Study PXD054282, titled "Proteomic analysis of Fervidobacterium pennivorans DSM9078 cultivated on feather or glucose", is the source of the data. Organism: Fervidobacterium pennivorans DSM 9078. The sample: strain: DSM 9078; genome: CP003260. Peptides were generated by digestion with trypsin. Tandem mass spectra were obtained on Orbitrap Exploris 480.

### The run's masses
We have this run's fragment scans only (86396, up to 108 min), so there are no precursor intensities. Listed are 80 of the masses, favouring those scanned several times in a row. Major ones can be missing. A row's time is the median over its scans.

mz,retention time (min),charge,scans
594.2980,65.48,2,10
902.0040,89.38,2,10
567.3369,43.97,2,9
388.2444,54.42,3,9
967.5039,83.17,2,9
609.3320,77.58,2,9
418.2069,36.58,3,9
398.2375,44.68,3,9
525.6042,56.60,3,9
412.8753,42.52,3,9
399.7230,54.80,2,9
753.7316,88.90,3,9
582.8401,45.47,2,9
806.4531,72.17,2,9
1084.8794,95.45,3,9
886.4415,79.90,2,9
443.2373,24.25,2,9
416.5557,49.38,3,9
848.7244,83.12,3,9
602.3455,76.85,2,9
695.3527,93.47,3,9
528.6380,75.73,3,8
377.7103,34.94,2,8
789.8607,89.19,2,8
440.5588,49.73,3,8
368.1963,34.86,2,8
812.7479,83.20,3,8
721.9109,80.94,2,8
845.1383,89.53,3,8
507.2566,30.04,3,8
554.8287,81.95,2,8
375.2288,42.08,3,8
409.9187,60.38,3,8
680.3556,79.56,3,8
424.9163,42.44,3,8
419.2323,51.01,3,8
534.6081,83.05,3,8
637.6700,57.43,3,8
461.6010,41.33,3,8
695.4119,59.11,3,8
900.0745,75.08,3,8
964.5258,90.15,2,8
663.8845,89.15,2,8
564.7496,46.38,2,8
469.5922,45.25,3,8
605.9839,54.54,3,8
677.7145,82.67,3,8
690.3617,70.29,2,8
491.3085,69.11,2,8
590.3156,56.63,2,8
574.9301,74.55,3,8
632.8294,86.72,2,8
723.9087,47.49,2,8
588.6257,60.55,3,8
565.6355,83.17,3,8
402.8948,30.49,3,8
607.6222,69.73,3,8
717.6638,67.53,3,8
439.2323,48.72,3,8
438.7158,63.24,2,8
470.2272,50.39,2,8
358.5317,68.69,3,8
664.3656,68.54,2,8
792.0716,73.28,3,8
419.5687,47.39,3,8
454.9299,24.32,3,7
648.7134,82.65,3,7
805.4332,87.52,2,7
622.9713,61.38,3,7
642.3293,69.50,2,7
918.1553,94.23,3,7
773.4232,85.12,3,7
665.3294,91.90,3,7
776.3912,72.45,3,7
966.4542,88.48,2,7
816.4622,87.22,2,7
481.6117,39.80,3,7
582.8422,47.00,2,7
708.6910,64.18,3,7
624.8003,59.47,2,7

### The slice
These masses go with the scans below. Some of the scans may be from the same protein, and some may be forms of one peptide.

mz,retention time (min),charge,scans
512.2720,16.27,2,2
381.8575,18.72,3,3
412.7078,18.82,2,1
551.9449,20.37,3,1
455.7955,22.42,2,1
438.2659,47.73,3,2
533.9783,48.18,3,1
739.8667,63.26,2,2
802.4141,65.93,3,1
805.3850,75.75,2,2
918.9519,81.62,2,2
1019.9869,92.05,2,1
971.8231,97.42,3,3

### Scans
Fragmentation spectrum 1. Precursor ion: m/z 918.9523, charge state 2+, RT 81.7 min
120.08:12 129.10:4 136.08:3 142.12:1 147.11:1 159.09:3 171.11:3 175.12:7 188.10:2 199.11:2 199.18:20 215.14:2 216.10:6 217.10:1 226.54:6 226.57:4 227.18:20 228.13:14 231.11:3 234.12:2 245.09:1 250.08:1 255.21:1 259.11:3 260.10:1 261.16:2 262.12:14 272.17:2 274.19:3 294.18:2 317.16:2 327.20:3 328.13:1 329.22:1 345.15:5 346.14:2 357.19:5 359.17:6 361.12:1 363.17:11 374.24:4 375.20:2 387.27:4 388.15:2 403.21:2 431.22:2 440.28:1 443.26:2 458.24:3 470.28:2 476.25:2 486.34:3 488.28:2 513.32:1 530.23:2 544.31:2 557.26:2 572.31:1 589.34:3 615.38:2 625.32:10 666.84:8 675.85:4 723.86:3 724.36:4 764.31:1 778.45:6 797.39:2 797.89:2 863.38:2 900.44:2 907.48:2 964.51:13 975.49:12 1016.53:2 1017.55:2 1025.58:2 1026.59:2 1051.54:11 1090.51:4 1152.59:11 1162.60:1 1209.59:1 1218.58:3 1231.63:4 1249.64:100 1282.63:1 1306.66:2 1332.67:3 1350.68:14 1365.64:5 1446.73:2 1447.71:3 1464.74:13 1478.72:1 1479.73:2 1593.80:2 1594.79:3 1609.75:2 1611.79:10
Ion assignments: y1 +R 175.12, y2 +P 272.17, y8 975.49, y9 +D 1090.51, y10 +Q 1218.58, y11 +F 1365.64, y12 +I 1478.72, y13 +M 1609.75, b2 +VQ 228.13, b3 +M 359.17, F immonium 120.08, Y immonium 136.08, y12+i 1479.73
Plausible peptides:
1) VQMIFQDPYESLNPR: 0.85

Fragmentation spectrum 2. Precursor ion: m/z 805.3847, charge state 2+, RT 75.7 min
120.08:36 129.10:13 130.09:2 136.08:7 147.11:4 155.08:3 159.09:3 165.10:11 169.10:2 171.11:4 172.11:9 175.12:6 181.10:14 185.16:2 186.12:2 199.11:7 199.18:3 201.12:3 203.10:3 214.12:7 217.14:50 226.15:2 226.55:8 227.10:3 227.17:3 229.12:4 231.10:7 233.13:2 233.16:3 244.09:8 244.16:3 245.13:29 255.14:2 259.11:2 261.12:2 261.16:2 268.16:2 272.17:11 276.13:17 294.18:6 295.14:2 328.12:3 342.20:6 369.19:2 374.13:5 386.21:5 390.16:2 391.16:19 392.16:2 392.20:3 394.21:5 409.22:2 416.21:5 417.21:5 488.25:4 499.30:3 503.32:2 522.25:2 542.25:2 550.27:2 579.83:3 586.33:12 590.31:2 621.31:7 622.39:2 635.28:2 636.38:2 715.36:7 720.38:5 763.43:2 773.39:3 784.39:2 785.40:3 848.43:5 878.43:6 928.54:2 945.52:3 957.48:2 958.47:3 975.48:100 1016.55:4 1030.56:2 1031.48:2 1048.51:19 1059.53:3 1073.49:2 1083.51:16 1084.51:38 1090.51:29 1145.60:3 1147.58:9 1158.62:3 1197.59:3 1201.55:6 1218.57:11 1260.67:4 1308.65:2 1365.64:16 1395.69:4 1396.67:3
Compared with scan 1, this peptide measures about 227.14 Da lighter. Shared peaks include scan 1's y1, y2, y8, y9, y10 and y11.
Ion assignments: y1 +R 175.12, y2 +P 272.17, y3 +N 386.21, y4 +L 499.30, y5 +S 586.33, y6 +E 715.36, y7 +Y 878.43, y8 +P 975.48, y8(2+) 488.25, y9 +D 1090.51, y10 +Q 1218.57, y11 +F 1365.64, b2 +MI 245.13, b3 +F 392.20, b5 +QD 635.28, y2-17 255.14, y3-17 369.19, y8-18 957.48, y9-17 1073.49, y10-17 1201.55, a2 217.14, int(SL) 201.12, int(IF-28) 233.16, int(QD) 244.09, int(PY) 261.12, int(IF) 261.16, int(FQ) 276.13, int(FQD) 391.16, F immonium 120.08, Y immonium 136.08
Plausible peptides:
1) MIFQDPYESLNPR: 0.99

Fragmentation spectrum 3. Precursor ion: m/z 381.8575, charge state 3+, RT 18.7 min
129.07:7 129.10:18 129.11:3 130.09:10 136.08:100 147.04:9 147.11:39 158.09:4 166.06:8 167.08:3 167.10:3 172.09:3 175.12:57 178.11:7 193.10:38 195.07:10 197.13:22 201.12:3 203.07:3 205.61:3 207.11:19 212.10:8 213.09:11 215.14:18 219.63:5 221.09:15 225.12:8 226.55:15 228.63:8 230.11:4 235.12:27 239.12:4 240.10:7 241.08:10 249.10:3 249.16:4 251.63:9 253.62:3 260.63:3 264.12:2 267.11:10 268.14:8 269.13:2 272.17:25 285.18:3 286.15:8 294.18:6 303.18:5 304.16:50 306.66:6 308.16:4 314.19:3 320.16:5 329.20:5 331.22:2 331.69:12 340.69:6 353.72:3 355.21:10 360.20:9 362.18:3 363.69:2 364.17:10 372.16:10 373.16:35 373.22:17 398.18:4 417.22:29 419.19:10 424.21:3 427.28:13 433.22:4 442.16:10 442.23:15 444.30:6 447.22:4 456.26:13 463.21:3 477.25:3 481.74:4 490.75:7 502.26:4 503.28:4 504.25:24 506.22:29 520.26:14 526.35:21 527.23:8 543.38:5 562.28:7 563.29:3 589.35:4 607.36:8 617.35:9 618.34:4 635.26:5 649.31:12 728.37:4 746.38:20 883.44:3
Ion assignments: y1 +R 175.12, y2 +Q 303.18, y3 +G 360.20, y4 +G 417.22, y5 +S 504.25, y7 +EL 746.38, y8 +H 883.44, y8(2+) 442.23, y9(2+) +P 490.75, b3 +YPH 398.18, b4 +E 527.23, b4(2+) 264.12, y1-17 158.09, y2-17 286.15, y3-17(2+) 172.09, y7-18 728.37, y8-18(2+) 433.22, y9-18(2+) 481.74, int(PHEL) 477.25, R immonium 129.11, Y immonium 136.08
Plausible peptides:
1) YPHELSGGQR: 0.99

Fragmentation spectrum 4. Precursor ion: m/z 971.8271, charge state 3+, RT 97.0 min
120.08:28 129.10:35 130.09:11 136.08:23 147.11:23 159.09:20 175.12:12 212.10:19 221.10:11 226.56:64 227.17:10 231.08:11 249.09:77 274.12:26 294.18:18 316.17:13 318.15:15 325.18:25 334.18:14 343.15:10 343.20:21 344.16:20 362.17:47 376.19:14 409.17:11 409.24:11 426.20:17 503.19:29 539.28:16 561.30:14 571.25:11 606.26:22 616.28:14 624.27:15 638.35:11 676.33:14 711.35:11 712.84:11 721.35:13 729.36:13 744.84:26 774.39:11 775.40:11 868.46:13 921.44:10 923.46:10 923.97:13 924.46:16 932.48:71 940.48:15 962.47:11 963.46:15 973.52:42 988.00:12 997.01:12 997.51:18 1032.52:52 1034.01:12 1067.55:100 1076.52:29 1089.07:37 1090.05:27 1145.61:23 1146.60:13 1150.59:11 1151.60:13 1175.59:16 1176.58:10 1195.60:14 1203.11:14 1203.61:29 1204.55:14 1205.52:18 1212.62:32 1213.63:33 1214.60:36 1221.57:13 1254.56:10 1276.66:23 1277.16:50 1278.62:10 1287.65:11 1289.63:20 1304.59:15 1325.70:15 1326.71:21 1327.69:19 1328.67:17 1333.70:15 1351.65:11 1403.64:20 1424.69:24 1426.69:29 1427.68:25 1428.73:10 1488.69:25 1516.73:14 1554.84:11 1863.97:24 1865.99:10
Ion assignments: y1 +K 147.11, y4 +REE 561.30, y5 +D 676.33, y9 1076.52, y10 +V 1175.59, y11 +N 1289.63, y12 +H 1426.69, y16 1863.97, y16(2+) 932.48, y17(2+) +E 997.01, y18(2+) +A 1032.52, y19(2+) +I 1089.07, y20(2+) +I 1145.61, y21(2+) +D 1203.11, y22(2+) +F 1276.66, b2 +M(+15.99)T 249.09, b3 +I 362.17, b5 +FD 624.27, y1-18 129.10, y1-17 130.09, y16-18(2+) 923.46, y16-17(2+) 923.97, y17-18(2+) 988.00, b2-18 231.08, b3-18 344.16, b5-18 606.26, a2 221.10, a3 334.18, int(PLN) 325.18, int(IFD) 376.19, F immonium 120.08, y17(2+)+i 997.51, y21(2+)+i 1203.61, y22(2+)+i 1277.16
Plausible peptides:
1) M(+15.99)TIFDIIAEPLNIHNVGTLEDREEK: 0.99

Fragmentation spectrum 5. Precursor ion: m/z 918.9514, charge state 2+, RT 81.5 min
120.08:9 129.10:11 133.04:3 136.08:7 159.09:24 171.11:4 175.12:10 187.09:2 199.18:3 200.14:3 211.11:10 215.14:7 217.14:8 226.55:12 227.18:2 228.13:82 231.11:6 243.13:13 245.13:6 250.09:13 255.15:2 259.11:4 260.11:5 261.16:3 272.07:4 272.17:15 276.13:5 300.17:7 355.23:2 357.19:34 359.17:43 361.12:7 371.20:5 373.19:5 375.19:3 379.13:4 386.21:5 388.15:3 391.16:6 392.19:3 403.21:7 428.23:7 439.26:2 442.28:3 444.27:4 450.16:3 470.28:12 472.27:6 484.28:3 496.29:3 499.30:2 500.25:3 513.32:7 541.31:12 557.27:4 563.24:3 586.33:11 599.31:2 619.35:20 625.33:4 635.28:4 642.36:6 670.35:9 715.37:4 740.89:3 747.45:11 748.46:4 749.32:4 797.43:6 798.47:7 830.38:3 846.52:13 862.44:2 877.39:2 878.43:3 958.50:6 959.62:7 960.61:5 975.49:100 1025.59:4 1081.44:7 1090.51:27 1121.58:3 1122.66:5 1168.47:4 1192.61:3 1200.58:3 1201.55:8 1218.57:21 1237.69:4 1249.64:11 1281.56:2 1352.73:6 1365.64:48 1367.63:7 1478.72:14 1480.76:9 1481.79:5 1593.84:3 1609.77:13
The same precursor as scan 1 and at about the same time. Recurring here: scan 1's y1, y2, y8, y9, y10, y11, y12 and y13.
Ion assignments: y1 +R 175.12, y2 +P 272.17, y3 +N 386.21, y4 +L 499.30, y5 +S 586.33, y6 +E 715.37, y7 +Y 878.43, y8 +P 975.49, y9 +D 1090.51, y10 +Q 1218.57, y11 +F 1365.64, y12 +I 1478.72, y13 +M 1609.77, b2 +VQ 228.13, b3 +M 359.17, y2-17 255.15, y10-17 1201.55, b2-17 211.11, a2 200.14, int(MI-28) 217.14, int(MI) 245.13, int(QM) 260.11, int(IF) 261.16, int(FQ) 276.13, int(QMI) 373.19, int(FQD) 391.16, F immonium 120.08, Y immonium 136.08
Plausible peptides:
1) VQMIFQDPYESLNPR: 0.99

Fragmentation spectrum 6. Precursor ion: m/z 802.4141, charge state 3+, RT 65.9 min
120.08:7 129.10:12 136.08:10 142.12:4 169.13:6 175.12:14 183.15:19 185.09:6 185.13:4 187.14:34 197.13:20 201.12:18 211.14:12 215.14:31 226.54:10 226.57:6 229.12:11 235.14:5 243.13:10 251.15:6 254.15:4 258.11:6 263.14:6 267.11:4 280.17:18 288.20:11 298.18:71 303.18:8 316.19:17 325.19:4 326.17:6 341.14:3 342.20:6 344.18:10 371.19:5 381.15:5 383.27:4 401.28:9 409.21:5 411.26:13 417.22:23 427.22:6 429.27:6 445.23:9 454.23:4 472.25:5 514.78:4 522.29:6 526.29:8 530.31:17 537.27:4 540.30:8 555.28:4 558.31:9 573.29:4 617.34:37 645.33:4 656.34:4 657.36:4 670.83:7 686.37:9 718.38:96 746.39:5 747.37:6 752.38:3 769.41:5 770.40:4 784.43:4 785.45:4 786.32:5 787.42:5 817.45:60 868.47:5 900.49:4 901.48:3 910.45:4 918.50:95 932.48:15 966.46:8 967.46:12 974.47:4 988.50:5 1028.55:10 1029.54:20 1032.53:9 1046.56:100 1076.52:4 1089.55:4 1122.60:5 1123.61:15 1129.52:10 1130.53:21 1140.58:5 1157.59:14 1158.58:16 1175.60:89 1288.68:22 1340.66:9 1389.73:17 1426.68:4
Relative to scan 4, this peptide measures about 508.24 Da lighter. Recurring here: that scan's y9, y10, y12, y16(2+) and y18(2+).
Ion assignments: y9 1076.52, y10 +V 1175.60, y11(2+) +N 645.33, y12 +H 1426.68, y13(2+) +I 770.40, y16(2+) +PLN 932.48, y18(2+) +AE 1032.53, b2 +DI 229.12, b3 +I 342.20, y1-18 129.10, y10-18 1157.59, y10-17 1158.58, y17-17(2+) 988.50, a2 201.12
Plausible peptides:
1) DIIAEPLNIHNVGTLEDREEK: 0.50

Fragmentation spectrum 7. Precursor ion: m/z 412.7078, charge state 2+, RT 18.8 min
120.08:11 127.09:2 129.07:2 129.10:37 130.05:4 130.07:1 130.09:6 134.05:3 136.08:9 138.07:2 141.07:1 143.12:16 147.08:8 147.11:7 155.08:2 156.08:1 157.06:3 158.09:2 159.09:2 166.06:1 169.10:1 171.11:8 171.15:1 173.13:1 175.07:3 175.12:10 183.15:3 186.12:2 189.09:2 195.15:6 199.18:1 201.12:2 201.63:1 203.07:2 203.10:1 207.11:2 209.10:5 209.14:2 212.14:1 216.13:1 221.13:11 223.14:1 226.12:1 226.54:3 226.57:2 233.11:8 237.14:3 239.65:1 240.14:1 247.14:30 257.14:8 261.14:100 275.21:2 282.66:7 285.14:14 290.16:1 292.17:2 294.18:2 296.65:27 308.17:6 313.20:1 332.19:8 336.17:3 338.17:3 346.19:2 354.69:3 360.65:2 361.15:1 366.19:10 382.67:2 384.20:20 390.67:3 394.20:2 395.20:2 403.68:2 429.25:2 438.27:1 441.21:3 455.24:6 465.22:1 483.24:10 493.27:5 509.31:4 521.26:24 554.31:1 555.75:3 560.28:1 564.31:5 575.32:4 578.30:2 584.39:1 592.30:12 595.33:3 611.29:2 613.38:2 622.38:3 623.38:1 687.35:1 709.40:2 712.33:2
Ion assignments: y1 +D 134.05, y2 +V 233.11, y4 +HA 441.21, y6 +FV 687.35, b2 +HF 285.14, b3 +V 384.20, b4 +H 521.26, b4(2+) 261.14, b5 +A 592.30, b5(2+) 296.65, b6(2+) +V 346.19, b3-18 366.19, a2 257.14, a5 564.31, int(AV-28) 143.12, int(AV) 171.11, int(HA) 209.10, int(VH-28) 209.14, int(VH) 237.14, int(VHA) 308.17, int(FVHA) 455.24, F immonium 120.08
Plausible peptides:
1) HFVHAVD: 0.95

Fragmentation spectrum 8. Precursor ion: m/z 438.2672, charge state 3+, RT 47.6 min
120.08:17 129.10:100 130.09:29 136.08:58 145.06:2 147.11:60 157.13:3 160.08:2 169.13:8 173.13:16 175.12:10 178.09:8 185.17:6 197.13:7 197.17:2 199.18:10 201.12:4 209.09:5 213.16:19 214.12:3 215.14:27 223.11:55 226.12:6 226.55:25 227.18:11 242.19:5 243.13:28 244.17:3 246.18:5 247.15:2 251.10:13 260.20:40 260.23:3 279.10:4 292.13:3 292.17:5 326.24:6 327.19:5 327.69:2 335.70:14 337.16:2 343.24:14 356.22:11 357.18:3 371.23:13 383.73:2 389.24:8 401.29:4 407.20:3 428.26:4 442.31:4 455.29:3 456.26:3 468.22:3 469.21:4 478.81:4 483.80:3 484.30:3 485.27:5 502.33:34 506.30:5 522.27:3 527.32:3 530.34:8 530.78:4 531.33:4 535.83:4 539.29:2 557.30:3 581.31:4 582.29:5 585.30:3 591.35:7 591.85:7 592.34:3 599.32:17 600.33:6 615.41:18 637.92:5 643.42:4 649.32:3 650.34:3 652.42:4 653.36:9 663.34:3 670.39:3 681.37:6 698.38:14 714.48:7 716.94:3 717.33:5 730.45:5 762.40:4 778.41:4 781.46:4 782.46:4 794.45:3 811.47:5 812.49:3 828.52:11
Ion assignments: y1 +K 147.11, y2 +I 260.20, y3 +E 389.24, y4 +L 502.33, y5 +L 615.41, y7 +NV 828.52, y8(2+) +K 478.81, y9(2+) +N 535.83, b2 +LE 243.13, b3 +N 357.18, b4 +K 485.27, b5 +N 599.32, b6 +V 698.38, b7 +L 811.47, y1-18 129.10, y1-17 130.09, y2-18 242.19, y3-18 371.23, y9-17(2+) 527.32, y10-18(2+) 591.35, b5-18 581.31, b5-17 582.29, b7-17 794.45, a2 215.14, a6 670.39, int(VLL) 326.24, int(LLE) 356.22, int(NKNV) 456.26, y10-18(2+)+i 591.85
Plausible peptides:
1) LENKNVLLEIK: 0.99

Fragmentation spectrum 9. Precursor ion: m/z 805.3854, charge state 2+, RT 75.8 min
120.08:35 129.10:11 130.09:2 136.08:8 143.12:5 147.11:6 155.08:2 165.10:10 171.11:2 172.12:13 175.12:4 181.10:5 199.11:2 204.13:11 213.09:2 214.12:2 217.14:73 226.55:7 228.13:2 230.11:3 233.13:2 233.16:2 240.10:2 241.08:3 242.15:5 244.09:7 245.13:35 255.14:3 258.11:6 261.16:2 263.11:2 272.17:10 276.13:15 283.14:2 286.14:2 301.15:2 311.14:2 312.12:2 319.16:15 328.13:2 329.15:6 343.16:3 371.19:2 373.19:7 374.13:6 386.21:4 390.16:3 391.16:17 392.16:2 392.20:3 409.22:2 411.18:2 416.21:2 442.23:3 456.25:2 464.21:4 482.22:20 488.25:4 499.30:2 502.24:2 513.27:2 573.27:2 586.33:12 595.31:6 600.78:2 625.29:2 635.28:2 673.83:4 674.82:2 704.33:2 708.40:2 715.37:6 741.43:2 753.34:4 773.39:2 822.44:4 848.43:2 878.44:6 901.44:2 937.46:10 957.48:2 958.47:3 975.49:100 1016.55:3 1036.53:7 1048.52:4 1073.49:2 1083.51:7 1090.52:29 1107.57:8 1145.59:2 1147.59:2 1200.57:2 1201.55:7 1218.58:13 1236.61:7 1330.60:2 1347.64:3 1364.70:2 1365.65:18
Same precursor as scan 2 and at about the same time. Recurring here: that scan's y5, y6, y7, y8, y8(2+), y9, y10 and y11.
Ion assignments: y1 +R 175.12, y2 +P 272.17, y3 +N 386.21, y4 +L 499.30, y5 +S 586.33, y6 +E 715.37, y7 +Y 878.44, y8 +P 975.49, y8(2+) 488.25, y9 +D 1090.52, y10 +Q 1218.58, y11 +F 1365.65, b2 +MI 245.13, b3 +F 392.20, b5 +QD 635.28, y2-17 255.14, y8-18 957.48, y8-17 958.47, y9-17 1073.49, y10-18 1200.57, y10-17 1201.55, y10-18(2+) 600.78, y11-18 1347.64, a2 217.14, int(DP) 213.09, int(LN) 228.13, int(IF-28) 233.16, int(QD) 244.09, int(IF) 261.16, int(FQ) 276.13, int(PYE) 390.16, int(FQD) 391.16, int(PYESLN) 704.33, F immonium 120.08, Y immonium 136.08
Plausible peptides:
1) MIFQDPYESLNPR: 0.99

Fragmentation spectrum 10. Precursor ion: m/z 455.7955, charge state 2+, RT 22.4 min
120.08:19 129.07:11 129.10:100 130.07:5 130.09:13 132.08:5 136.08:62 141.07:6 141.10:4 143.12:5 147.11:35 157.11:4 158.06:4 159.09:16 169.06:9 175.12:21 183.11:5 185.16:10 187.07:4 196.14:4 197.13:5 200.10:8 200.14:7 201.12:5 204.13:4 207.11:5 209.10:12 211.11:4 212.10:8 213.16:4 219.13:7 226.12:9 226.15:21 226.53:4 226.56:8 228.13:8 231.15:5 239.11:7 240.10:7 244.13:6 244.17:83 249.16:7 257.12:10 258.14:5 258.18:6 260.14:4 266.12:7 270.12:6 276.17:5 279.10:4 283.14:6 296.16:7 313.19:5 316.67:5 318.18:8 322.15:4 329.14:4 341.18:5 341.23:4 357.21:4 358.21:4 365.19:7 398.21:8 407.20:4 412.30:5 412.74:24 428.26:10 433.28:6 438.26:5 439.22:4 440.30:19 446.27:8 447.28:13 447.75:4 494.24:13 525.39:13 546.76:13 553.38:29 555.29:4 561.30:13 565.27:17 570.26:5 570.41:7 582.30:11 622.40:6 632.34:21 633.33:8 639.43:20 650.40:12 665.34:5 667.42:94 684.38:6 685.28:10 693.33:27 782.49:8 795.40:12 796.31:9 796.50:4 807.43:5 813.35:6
Ion assignments: y1 +K 147.11, y2 +P 244.17, b3 +RAL 341.23, b4 +V 440.30, b5 +L 553.38, b6 +N 667.42, y1-18 129.10, y1-17 130.09, y2-18 226.15, y3-17 341.18, b6-17 650.40, a4 412.30, a5 525.39, a6 639.43, p-17(2+) 447.28
Plausible peptides:
1) RALVLNPK: 0.98

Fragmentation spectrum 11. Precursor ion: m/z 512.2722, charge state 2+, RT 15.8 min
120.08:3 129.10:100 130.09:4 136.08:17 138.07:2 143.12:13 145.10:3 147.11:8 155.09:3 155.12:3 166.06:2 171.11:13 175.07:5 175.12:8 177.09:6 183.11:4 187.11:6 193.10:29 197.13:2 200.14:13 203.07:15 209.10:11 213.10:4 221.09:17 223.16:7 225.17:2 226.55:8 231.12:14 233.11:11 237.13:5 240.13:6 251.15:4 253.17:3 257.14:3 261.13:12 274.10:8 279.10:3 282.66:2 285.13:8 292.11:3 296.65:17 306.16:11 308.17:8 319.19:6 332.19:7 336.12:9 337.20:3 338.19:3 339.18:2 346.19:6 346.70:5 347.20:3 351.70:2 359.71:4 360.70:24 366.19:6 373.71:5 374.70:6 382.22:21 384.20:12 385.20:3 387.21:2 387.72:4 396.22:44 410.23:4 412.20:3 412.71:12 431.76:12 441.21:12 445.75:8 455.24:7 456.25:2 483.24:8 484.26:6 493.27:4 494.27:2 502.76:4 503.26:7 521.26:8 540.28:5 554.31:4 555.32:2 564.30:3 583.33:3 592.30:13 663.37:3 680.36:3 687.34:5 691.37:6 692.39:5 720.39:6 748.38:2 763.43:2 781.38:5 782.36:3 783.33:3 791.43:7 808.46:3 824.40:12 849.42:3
Against scan 7, this peptide measures about 199.13 Da heavier. Shared peaks include that scan's y2, y4 and y6. Shifted by that mass, divided by the ion's charge: scan 7's b3 to 583.33 (b5 here), b4 to 720.39 (b6 here), b4(2+) to 360.70 (b6(2+) here), b5 to 791.43 (b7 here), b5(2+) to 396.22 (b7(2+) here).
Ion assignments: y2 +VD 233.11, y4 +HA 441.21, y5 +V 540.28, y6 +F 687.34, y7 +H 824.40, y7(2+) 412.71, b2 +AK 200.14, b3 +H 337.20, b5 +FV 583.33, b6 +H 720.39, b6(2+) 360.70, b7 +A 791.43, b7(2+) 396.22, b8(2+) +V 445.75, b2-17 183.11, b3-18 319.19, b6-18(2+) 351.70, b7-18(2+) 387.21, p-18(2+) 503.26, int(VHA) 308.17, int(HFV) 384.20, int(FVHA) 455.24, int(HFVH) 521.26, F immonium 120.08
Plausible peptides:
1) AKHFVHAVD: 0.99

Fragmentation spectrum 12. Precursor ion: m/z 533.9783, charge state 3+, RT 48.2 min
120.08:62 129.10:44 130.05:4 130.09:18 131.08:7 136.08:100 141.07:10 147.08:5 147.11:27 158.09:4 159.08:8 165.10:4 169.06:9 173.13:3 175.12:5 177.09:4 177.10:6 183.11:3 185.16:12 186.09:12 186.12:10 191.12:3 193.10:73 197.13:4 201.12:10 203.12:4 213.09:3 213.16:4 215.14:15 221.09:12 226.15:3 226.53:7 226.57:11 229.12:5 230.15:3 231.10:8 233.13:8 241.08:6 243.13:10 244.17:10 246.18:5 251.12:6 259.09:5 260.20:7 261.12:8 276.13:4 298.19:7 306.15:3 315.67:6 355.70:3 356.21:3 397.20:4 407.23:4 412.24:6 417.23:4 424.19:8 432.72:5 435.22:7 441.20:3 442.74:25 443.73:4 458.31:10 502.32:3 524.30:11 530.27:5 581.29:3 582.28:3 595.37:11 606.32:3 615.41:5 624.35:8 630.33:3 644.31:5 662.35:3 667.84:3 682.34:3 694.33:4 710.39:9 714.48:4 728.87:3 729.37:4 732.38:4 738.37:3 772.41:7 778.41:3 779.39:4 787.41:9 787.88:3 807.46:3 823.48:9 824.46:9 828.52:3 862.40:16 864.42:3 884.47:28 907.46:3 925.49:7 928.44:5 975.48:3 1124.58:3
Compared with scan 8, the neutral mass is about 287.13 Da heavier. The peaks in common include scan 8's y1, y2, y4, y5 and y7. Moved by the same mass: scan 8's b2 to 530.27 (b4 here), b3 to 644.31 (b5 here), b4 to 772.41 (b6 here).
Ion assignments: y1 +K 147.11, y2 +I 260.20, y4 +LE 502.32, y5 +L 615.41, y6 +V 714.48, y7 +N 828.52, b3(2+) +MRL 201.12, b4 +E 530.27, b5 +N 644.31, b6 +K 772.41, b7(2+) +N 443.73, y1-18 129.10, y1-17 130.09, b7-17(2+) 435.22, b11-17(2+) 662.35
Plausible peptides:
1) MRLENKNVLLEIK: 0.90
Probable co-eluting peptide: ELLDHGILR [z=2] - y1 175.12, b2 243.13, y4 458.31, y5 595.37, y6 710.39, b7 778.41, y7 823.48

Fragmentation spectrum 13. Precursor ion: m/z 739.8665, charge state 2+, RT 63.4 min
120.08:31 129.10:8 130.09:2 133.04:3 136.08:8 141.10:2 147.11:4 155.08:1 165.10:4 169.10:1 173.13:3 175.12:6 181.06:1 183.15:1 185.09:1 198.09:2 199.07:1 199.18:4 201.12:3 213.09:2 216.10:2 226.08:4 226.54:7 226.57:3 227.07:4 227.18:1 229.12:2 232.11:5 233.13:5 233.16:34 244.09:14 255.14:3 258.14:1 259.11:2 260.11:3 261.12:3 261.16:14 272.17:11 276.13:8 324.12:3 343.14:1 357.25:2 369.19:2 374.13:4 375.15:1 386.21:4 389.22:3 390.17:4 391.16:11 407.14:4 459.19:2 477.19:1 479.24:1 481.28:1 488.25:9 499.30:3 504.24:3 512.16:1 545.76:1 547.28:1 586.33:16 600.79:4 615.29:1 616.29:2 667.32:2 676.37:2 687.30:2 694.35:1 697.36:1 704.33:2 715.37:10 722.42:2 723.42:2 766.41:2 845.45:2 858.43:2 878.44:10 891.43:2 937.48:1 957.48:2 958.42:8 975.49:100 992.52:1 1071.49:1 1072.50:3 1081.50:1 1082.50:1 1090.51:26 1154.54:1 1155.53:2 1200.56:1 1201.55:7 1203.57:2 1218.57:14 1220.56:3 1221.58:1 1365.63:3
Compared with scan 2, this peptide measures about 131.04 Da lighter. Shared peaks include that scan's y5, y6, y7, y8, y8(2+), y9, y10 and y11. Shifted by that mass: scan 2's b3 to 261.16 (b2 here), b5 to 504.24 (b4 here).
Ion assignments: y1 +R 175.12, y2 +P 272.17, y3 +N 386.21, y4 +L 499.30, y5 +S 586.33, y6 +E 715.37, y7 +Y 878.44, y8 +P 975.49, y8(2+) 488.25, y9 +D 1090.51, y9(2+) 545.76, y10 +Q 1218.57, y11 +F 1365.63, b2 +IF 261.16, b3 +Q 389.22, b4 +D 504.24, y2-17 255.14, y3-17 369.19, y6-18 697.36, y8-18 957.48, y8-18(2+) 479.24, y9-18 1072.50, y10-18 1200.56, y10-17 1201.55, y10-18(2+) 600.79, a2 233.16, int(SL-28) 173.13, int(DP-28) 185.09, int(SL) 201.12, int(DP) 213.09, int(QD-28) 216.10, int(PY-28) 233.13, int(QD) 244.09, int(PY) 261.12, int(FQ) 276.13, int(PYE) 390.17, int(FQD) 391.16, int(PYESLN) 704.33, F immonium 120.08, Y immonium 136.08
Plausible peptides:
1) IFQDPYESLNPR: 0.99

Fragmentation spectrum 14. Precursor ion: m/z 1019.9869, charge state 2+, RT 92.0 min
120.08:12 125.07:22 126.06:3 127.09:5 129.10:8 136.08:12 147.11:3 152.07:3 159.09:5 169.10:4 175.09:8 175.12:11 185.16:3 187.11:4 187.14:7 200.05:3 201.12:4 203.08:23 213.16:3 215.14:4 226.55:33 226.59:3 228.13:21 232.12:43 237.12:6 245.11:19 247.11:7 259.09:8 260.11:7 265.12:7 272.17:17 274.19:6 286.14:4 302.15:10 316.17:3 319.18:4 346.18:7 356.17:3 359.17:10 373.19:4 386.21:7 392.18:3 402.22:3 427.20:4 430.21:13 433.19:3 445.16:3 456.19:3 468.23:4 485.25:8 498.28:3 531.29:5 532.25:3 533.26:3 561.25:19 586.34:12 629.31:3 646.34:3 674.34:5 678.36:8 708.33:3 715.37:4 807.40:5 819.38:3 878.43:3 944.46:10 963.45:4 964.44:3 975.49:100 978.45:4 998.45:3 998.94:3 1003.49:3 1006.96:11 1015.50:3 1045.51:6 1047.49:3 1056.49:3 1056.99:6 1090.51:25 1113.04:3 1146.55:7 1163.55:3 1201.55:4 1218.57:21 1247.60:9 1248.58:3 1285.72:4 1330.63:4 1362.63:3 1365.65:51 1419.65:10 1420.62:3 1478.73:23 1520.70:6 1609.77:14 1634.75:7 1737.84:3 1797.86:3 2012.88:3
Relative to scan 1, the neutral mass is about 202.07 Da heavier. Shared peaks include scan 1's y1, y2, y8, y9, y10, y11, y12 and y13. Moved by the same mass: that scan's b2 to 430.21 (b4 here), b3 to 561.25 (b5 here).
Ion assignments: y1 +R 175.12, y2 +P 272.17, y3 +N 386.21, y5 +SL 586.34, y6 +E 715.37, y7 +Y 878.43, y8 +P 975.49, y9 +D 1090.51, y10 +Q 1218.57, y11 +F 1365.65, y12 +I 1478.73, y13 +M 1609.77, b2 +AM 203.08, b3 +V 302.15, b4 +Q 430.21, b5 +M 561.25, b6 +I 674.34, y10-17 1201.55, a2 175.09, a4 402.22, a5 533.26, a6 646.34, int(SL) 201.12, int(VQ) 228.13, int(QM) 260.11, int(MVQ) 359.17, int(QMI) 373.19, F immonium 120.08, Y immonium 136.08
Plausible peptides:
1) AMVQMIFQDPYESLNPR: 0.99

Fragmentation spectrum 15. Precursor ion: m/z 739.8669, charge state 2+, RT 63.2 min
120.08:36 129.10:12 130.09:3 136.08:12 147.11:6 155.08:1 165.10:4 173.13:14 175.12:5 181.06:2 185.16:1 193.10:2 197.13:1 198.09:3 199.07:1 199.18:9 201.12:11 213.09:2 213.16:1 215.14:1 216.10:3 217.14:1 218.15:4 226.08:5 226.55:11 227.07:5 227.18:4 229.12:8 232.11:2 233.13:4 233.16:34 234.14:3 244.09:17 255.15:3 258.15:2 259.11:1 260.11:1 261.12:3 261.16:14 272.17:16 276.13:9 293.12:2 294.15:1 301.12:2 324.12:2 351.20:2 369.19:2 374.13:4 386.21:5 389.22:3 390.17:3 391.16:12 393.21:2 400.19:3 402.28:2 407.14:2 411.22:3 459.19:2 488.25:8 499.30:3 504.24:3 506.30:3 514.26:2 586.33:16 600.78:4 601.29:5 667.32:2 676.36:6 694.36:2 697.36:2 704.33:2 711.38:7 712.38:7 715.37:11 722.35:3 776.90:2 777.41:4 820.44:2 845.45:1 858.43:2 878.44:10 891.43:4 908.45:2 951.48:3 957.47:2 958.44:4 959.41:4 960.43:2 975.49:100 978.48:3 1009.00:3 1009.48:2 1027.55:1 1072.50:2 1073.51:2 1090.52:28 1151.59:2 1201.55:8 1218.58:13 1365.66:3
Same precursor as scan 13 and at about the same time. Recurring here: that scan's y4, y5, y6, y7, y8, y8(2+), y9 and y10.
Ion assignments: y1 +R 175.12, y2 +P 272.17, y3 +N 386.21, y4 +L 499.30, y5 +S 586.33, y6 +E 715.37, y7 +Y 878.44, y8 +P 975.49, y8(2+) 488.25, y9 +D 1090.52, y10 +Q 1218.58, b2 +IF 261.16, b3 +Q 389.22, b4 +D 504.24, y2-17 255.15, y3-17 369.19, y6-18 697.36, y8-18 957.47, y9-18 1072.50, y10-17 1201.55, y10-18(2+) 600.78, a2 233.16, int(SL-28) 173.13, int(SL) 201.12, int(DP) 213.09, int(QD-28) 216.10, int(PY-28) 233.13, int(QD) 244.09, int(PY) 261.12, int(FQ) 276.13, int(YE) 293.12, int(PYE) 390.17, int(FQD) 391.16, F immonium 120.08, Y immonium 136.08, y10-18(2+)+i 601.29, y9-18+i 1073.51
Plausible peptides:
1) IFQDPYESLNPR: 0.99

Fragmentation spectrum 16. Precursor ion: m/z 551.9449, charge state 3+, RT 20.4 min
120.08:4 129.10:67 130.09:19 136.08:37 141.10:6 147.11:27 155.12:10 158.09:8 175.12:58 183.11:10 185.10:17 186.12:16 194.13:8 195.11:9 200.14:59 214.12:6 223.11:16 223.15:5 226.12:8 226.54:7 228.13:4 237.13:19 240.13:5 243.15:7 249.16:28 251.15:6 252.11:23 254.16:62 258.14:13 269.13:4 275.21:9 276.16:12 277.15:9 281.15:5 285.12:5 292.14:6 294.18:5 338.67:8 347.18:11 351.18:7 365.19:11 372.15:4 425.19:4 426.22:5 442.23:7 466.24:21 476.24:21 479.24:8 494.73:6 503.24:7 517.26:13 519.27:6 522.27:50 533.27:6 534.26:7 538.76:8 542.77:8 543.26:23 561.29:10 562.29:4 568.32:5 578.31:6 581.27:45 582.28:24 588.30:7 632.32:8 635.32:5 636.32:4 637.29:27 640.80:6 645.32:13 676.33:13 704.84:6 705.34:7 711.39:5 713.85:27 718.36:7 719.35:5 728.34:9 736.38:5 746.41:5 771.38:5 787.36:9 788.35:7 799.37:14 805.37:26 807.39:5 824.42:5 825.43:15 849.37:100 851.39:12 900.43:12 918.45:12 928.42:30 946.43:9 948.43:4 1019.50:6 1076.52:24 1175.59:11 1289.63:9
Compared with scan 4, the neutral mass is about 1259.65 Da lighter. The peaks in common include scan 4's y1, y4, y5, y9, y10 and y11.
Ion assignments: y1 +K 147.11, y2 +E 276.16, y4 +RE 561.29, y4(2+) 281.15, y5 +D 676.33, y5(2+) 338.67, y6 +E 805.37, y7 +L 918.45, y8 +T 1019.50, y9 +G 1076.52, y9(2+) 538.76, y10 +V 1175.59, y10(2+) 588.30, y11 +N 1289.63, y11(2+) 645.32, y12(2+) +H 713.85, y12(3+) 476.24, b2 +NI 228.13, b3 +H 365.19, b4 +N 479.24, b5 +V 578.31, b6 +G 635.32, b7 +T 736.38, y1-18 129.10, y1-17 130.09, y2-18 258.14, y6-18 787.36, y6-17 788.35, y11-18(2+) 636.32, y12-18(2+) 704.84, y12-17(2+) 705.34, b3-18 347.18, b7-18 718.36, b7-17 719.35, a2 200.14, int(HNV) 351.18
Plausible peptides:
1) NIHNVGTLEDREEK: 0.99

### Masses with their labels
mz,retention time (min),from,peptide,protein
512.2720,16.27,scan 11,AKHFVHAVD,"Oligopeptide/dipeptide ABC transporter, ATP-binding protein (H9UDD4)"
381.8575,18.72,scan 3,YPHELSGGQR,"Oligopeptide/dipeptide ABC transporter, ATP-binding protein (H9UDD4)"
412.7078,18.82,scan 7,HFVHAVD,"Oligopeptide/dipeptide ABC transporter, ATP-binding protein (H9UDD4)"
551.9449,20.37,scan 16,NIHNVGTLEDREEK,"Oligopeptide/dipeptide ABC transporter, ATP-binding protein (H9UDD4)"
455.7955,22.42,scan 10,RALVLNPK,"Oligopeptide/dipeptide ABC transporter, ATP-binding protein (H9UDD4)"
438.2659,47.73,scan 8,LENKNVLLEIK,"Oligopeptide/dipeptide ABC transporter, ATP-binding protein (H9UDD4)"
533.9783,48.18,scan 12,MRLENKNVLLEIK,"Oligopeptide/dipeptide ABC transporter, ATP-binding protein (H9UDD4)"
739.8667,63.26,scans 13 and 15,IFQDPYESLNPR,"Oligopeptide/dipeptide ABC transporter, ATP-binding protein (H9UDD4)"
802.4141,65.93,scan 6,DIIAEPLNIHNVGTLEDREEK (uncertain),"Oligopeptide/dipeptide ABC transporter, ATP-binding protein (H9UDD4), if the peptide is right"
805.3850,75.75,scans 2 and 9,MIFQDPYESLNPR,"Oligopeptide/dipeptide ABC transporter, ATP-binding protein (H9UDD4)"
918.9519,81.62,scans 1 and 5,VQMIFQDPYESLNPR,"Oligopeptide/dipeptide ABC transporter, ATP-binding protein (H9UDD4)"
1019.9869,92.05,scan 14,AMVQMIFQDPYESLNPR,"Oligopeptide/dipeptide ABC transporter, ATP-binding protein (H9UDD4)"
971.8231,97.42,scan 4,M(+15.99)TIFDIIAEPLNIHNVGTLEDREEK,"Oligopeptide/dipeptide ABC transporter, ATP-binding protein (H9UDD4)"

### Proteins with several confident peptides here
- Scans 1, 2, 3, 4, 5, 7, 8, 9, 10, 11, 12, 13, 14, 15 and 16: 12 peptides of Oligopeptide/dipeptide ABC transporter, ATP-binding protein (Ferpe_1458, H9UDD4). These scans cover residues 1-13, 29-37, 94-135, 155-164 and 171-178 of its 331 residues. Scan 6 may belong here too.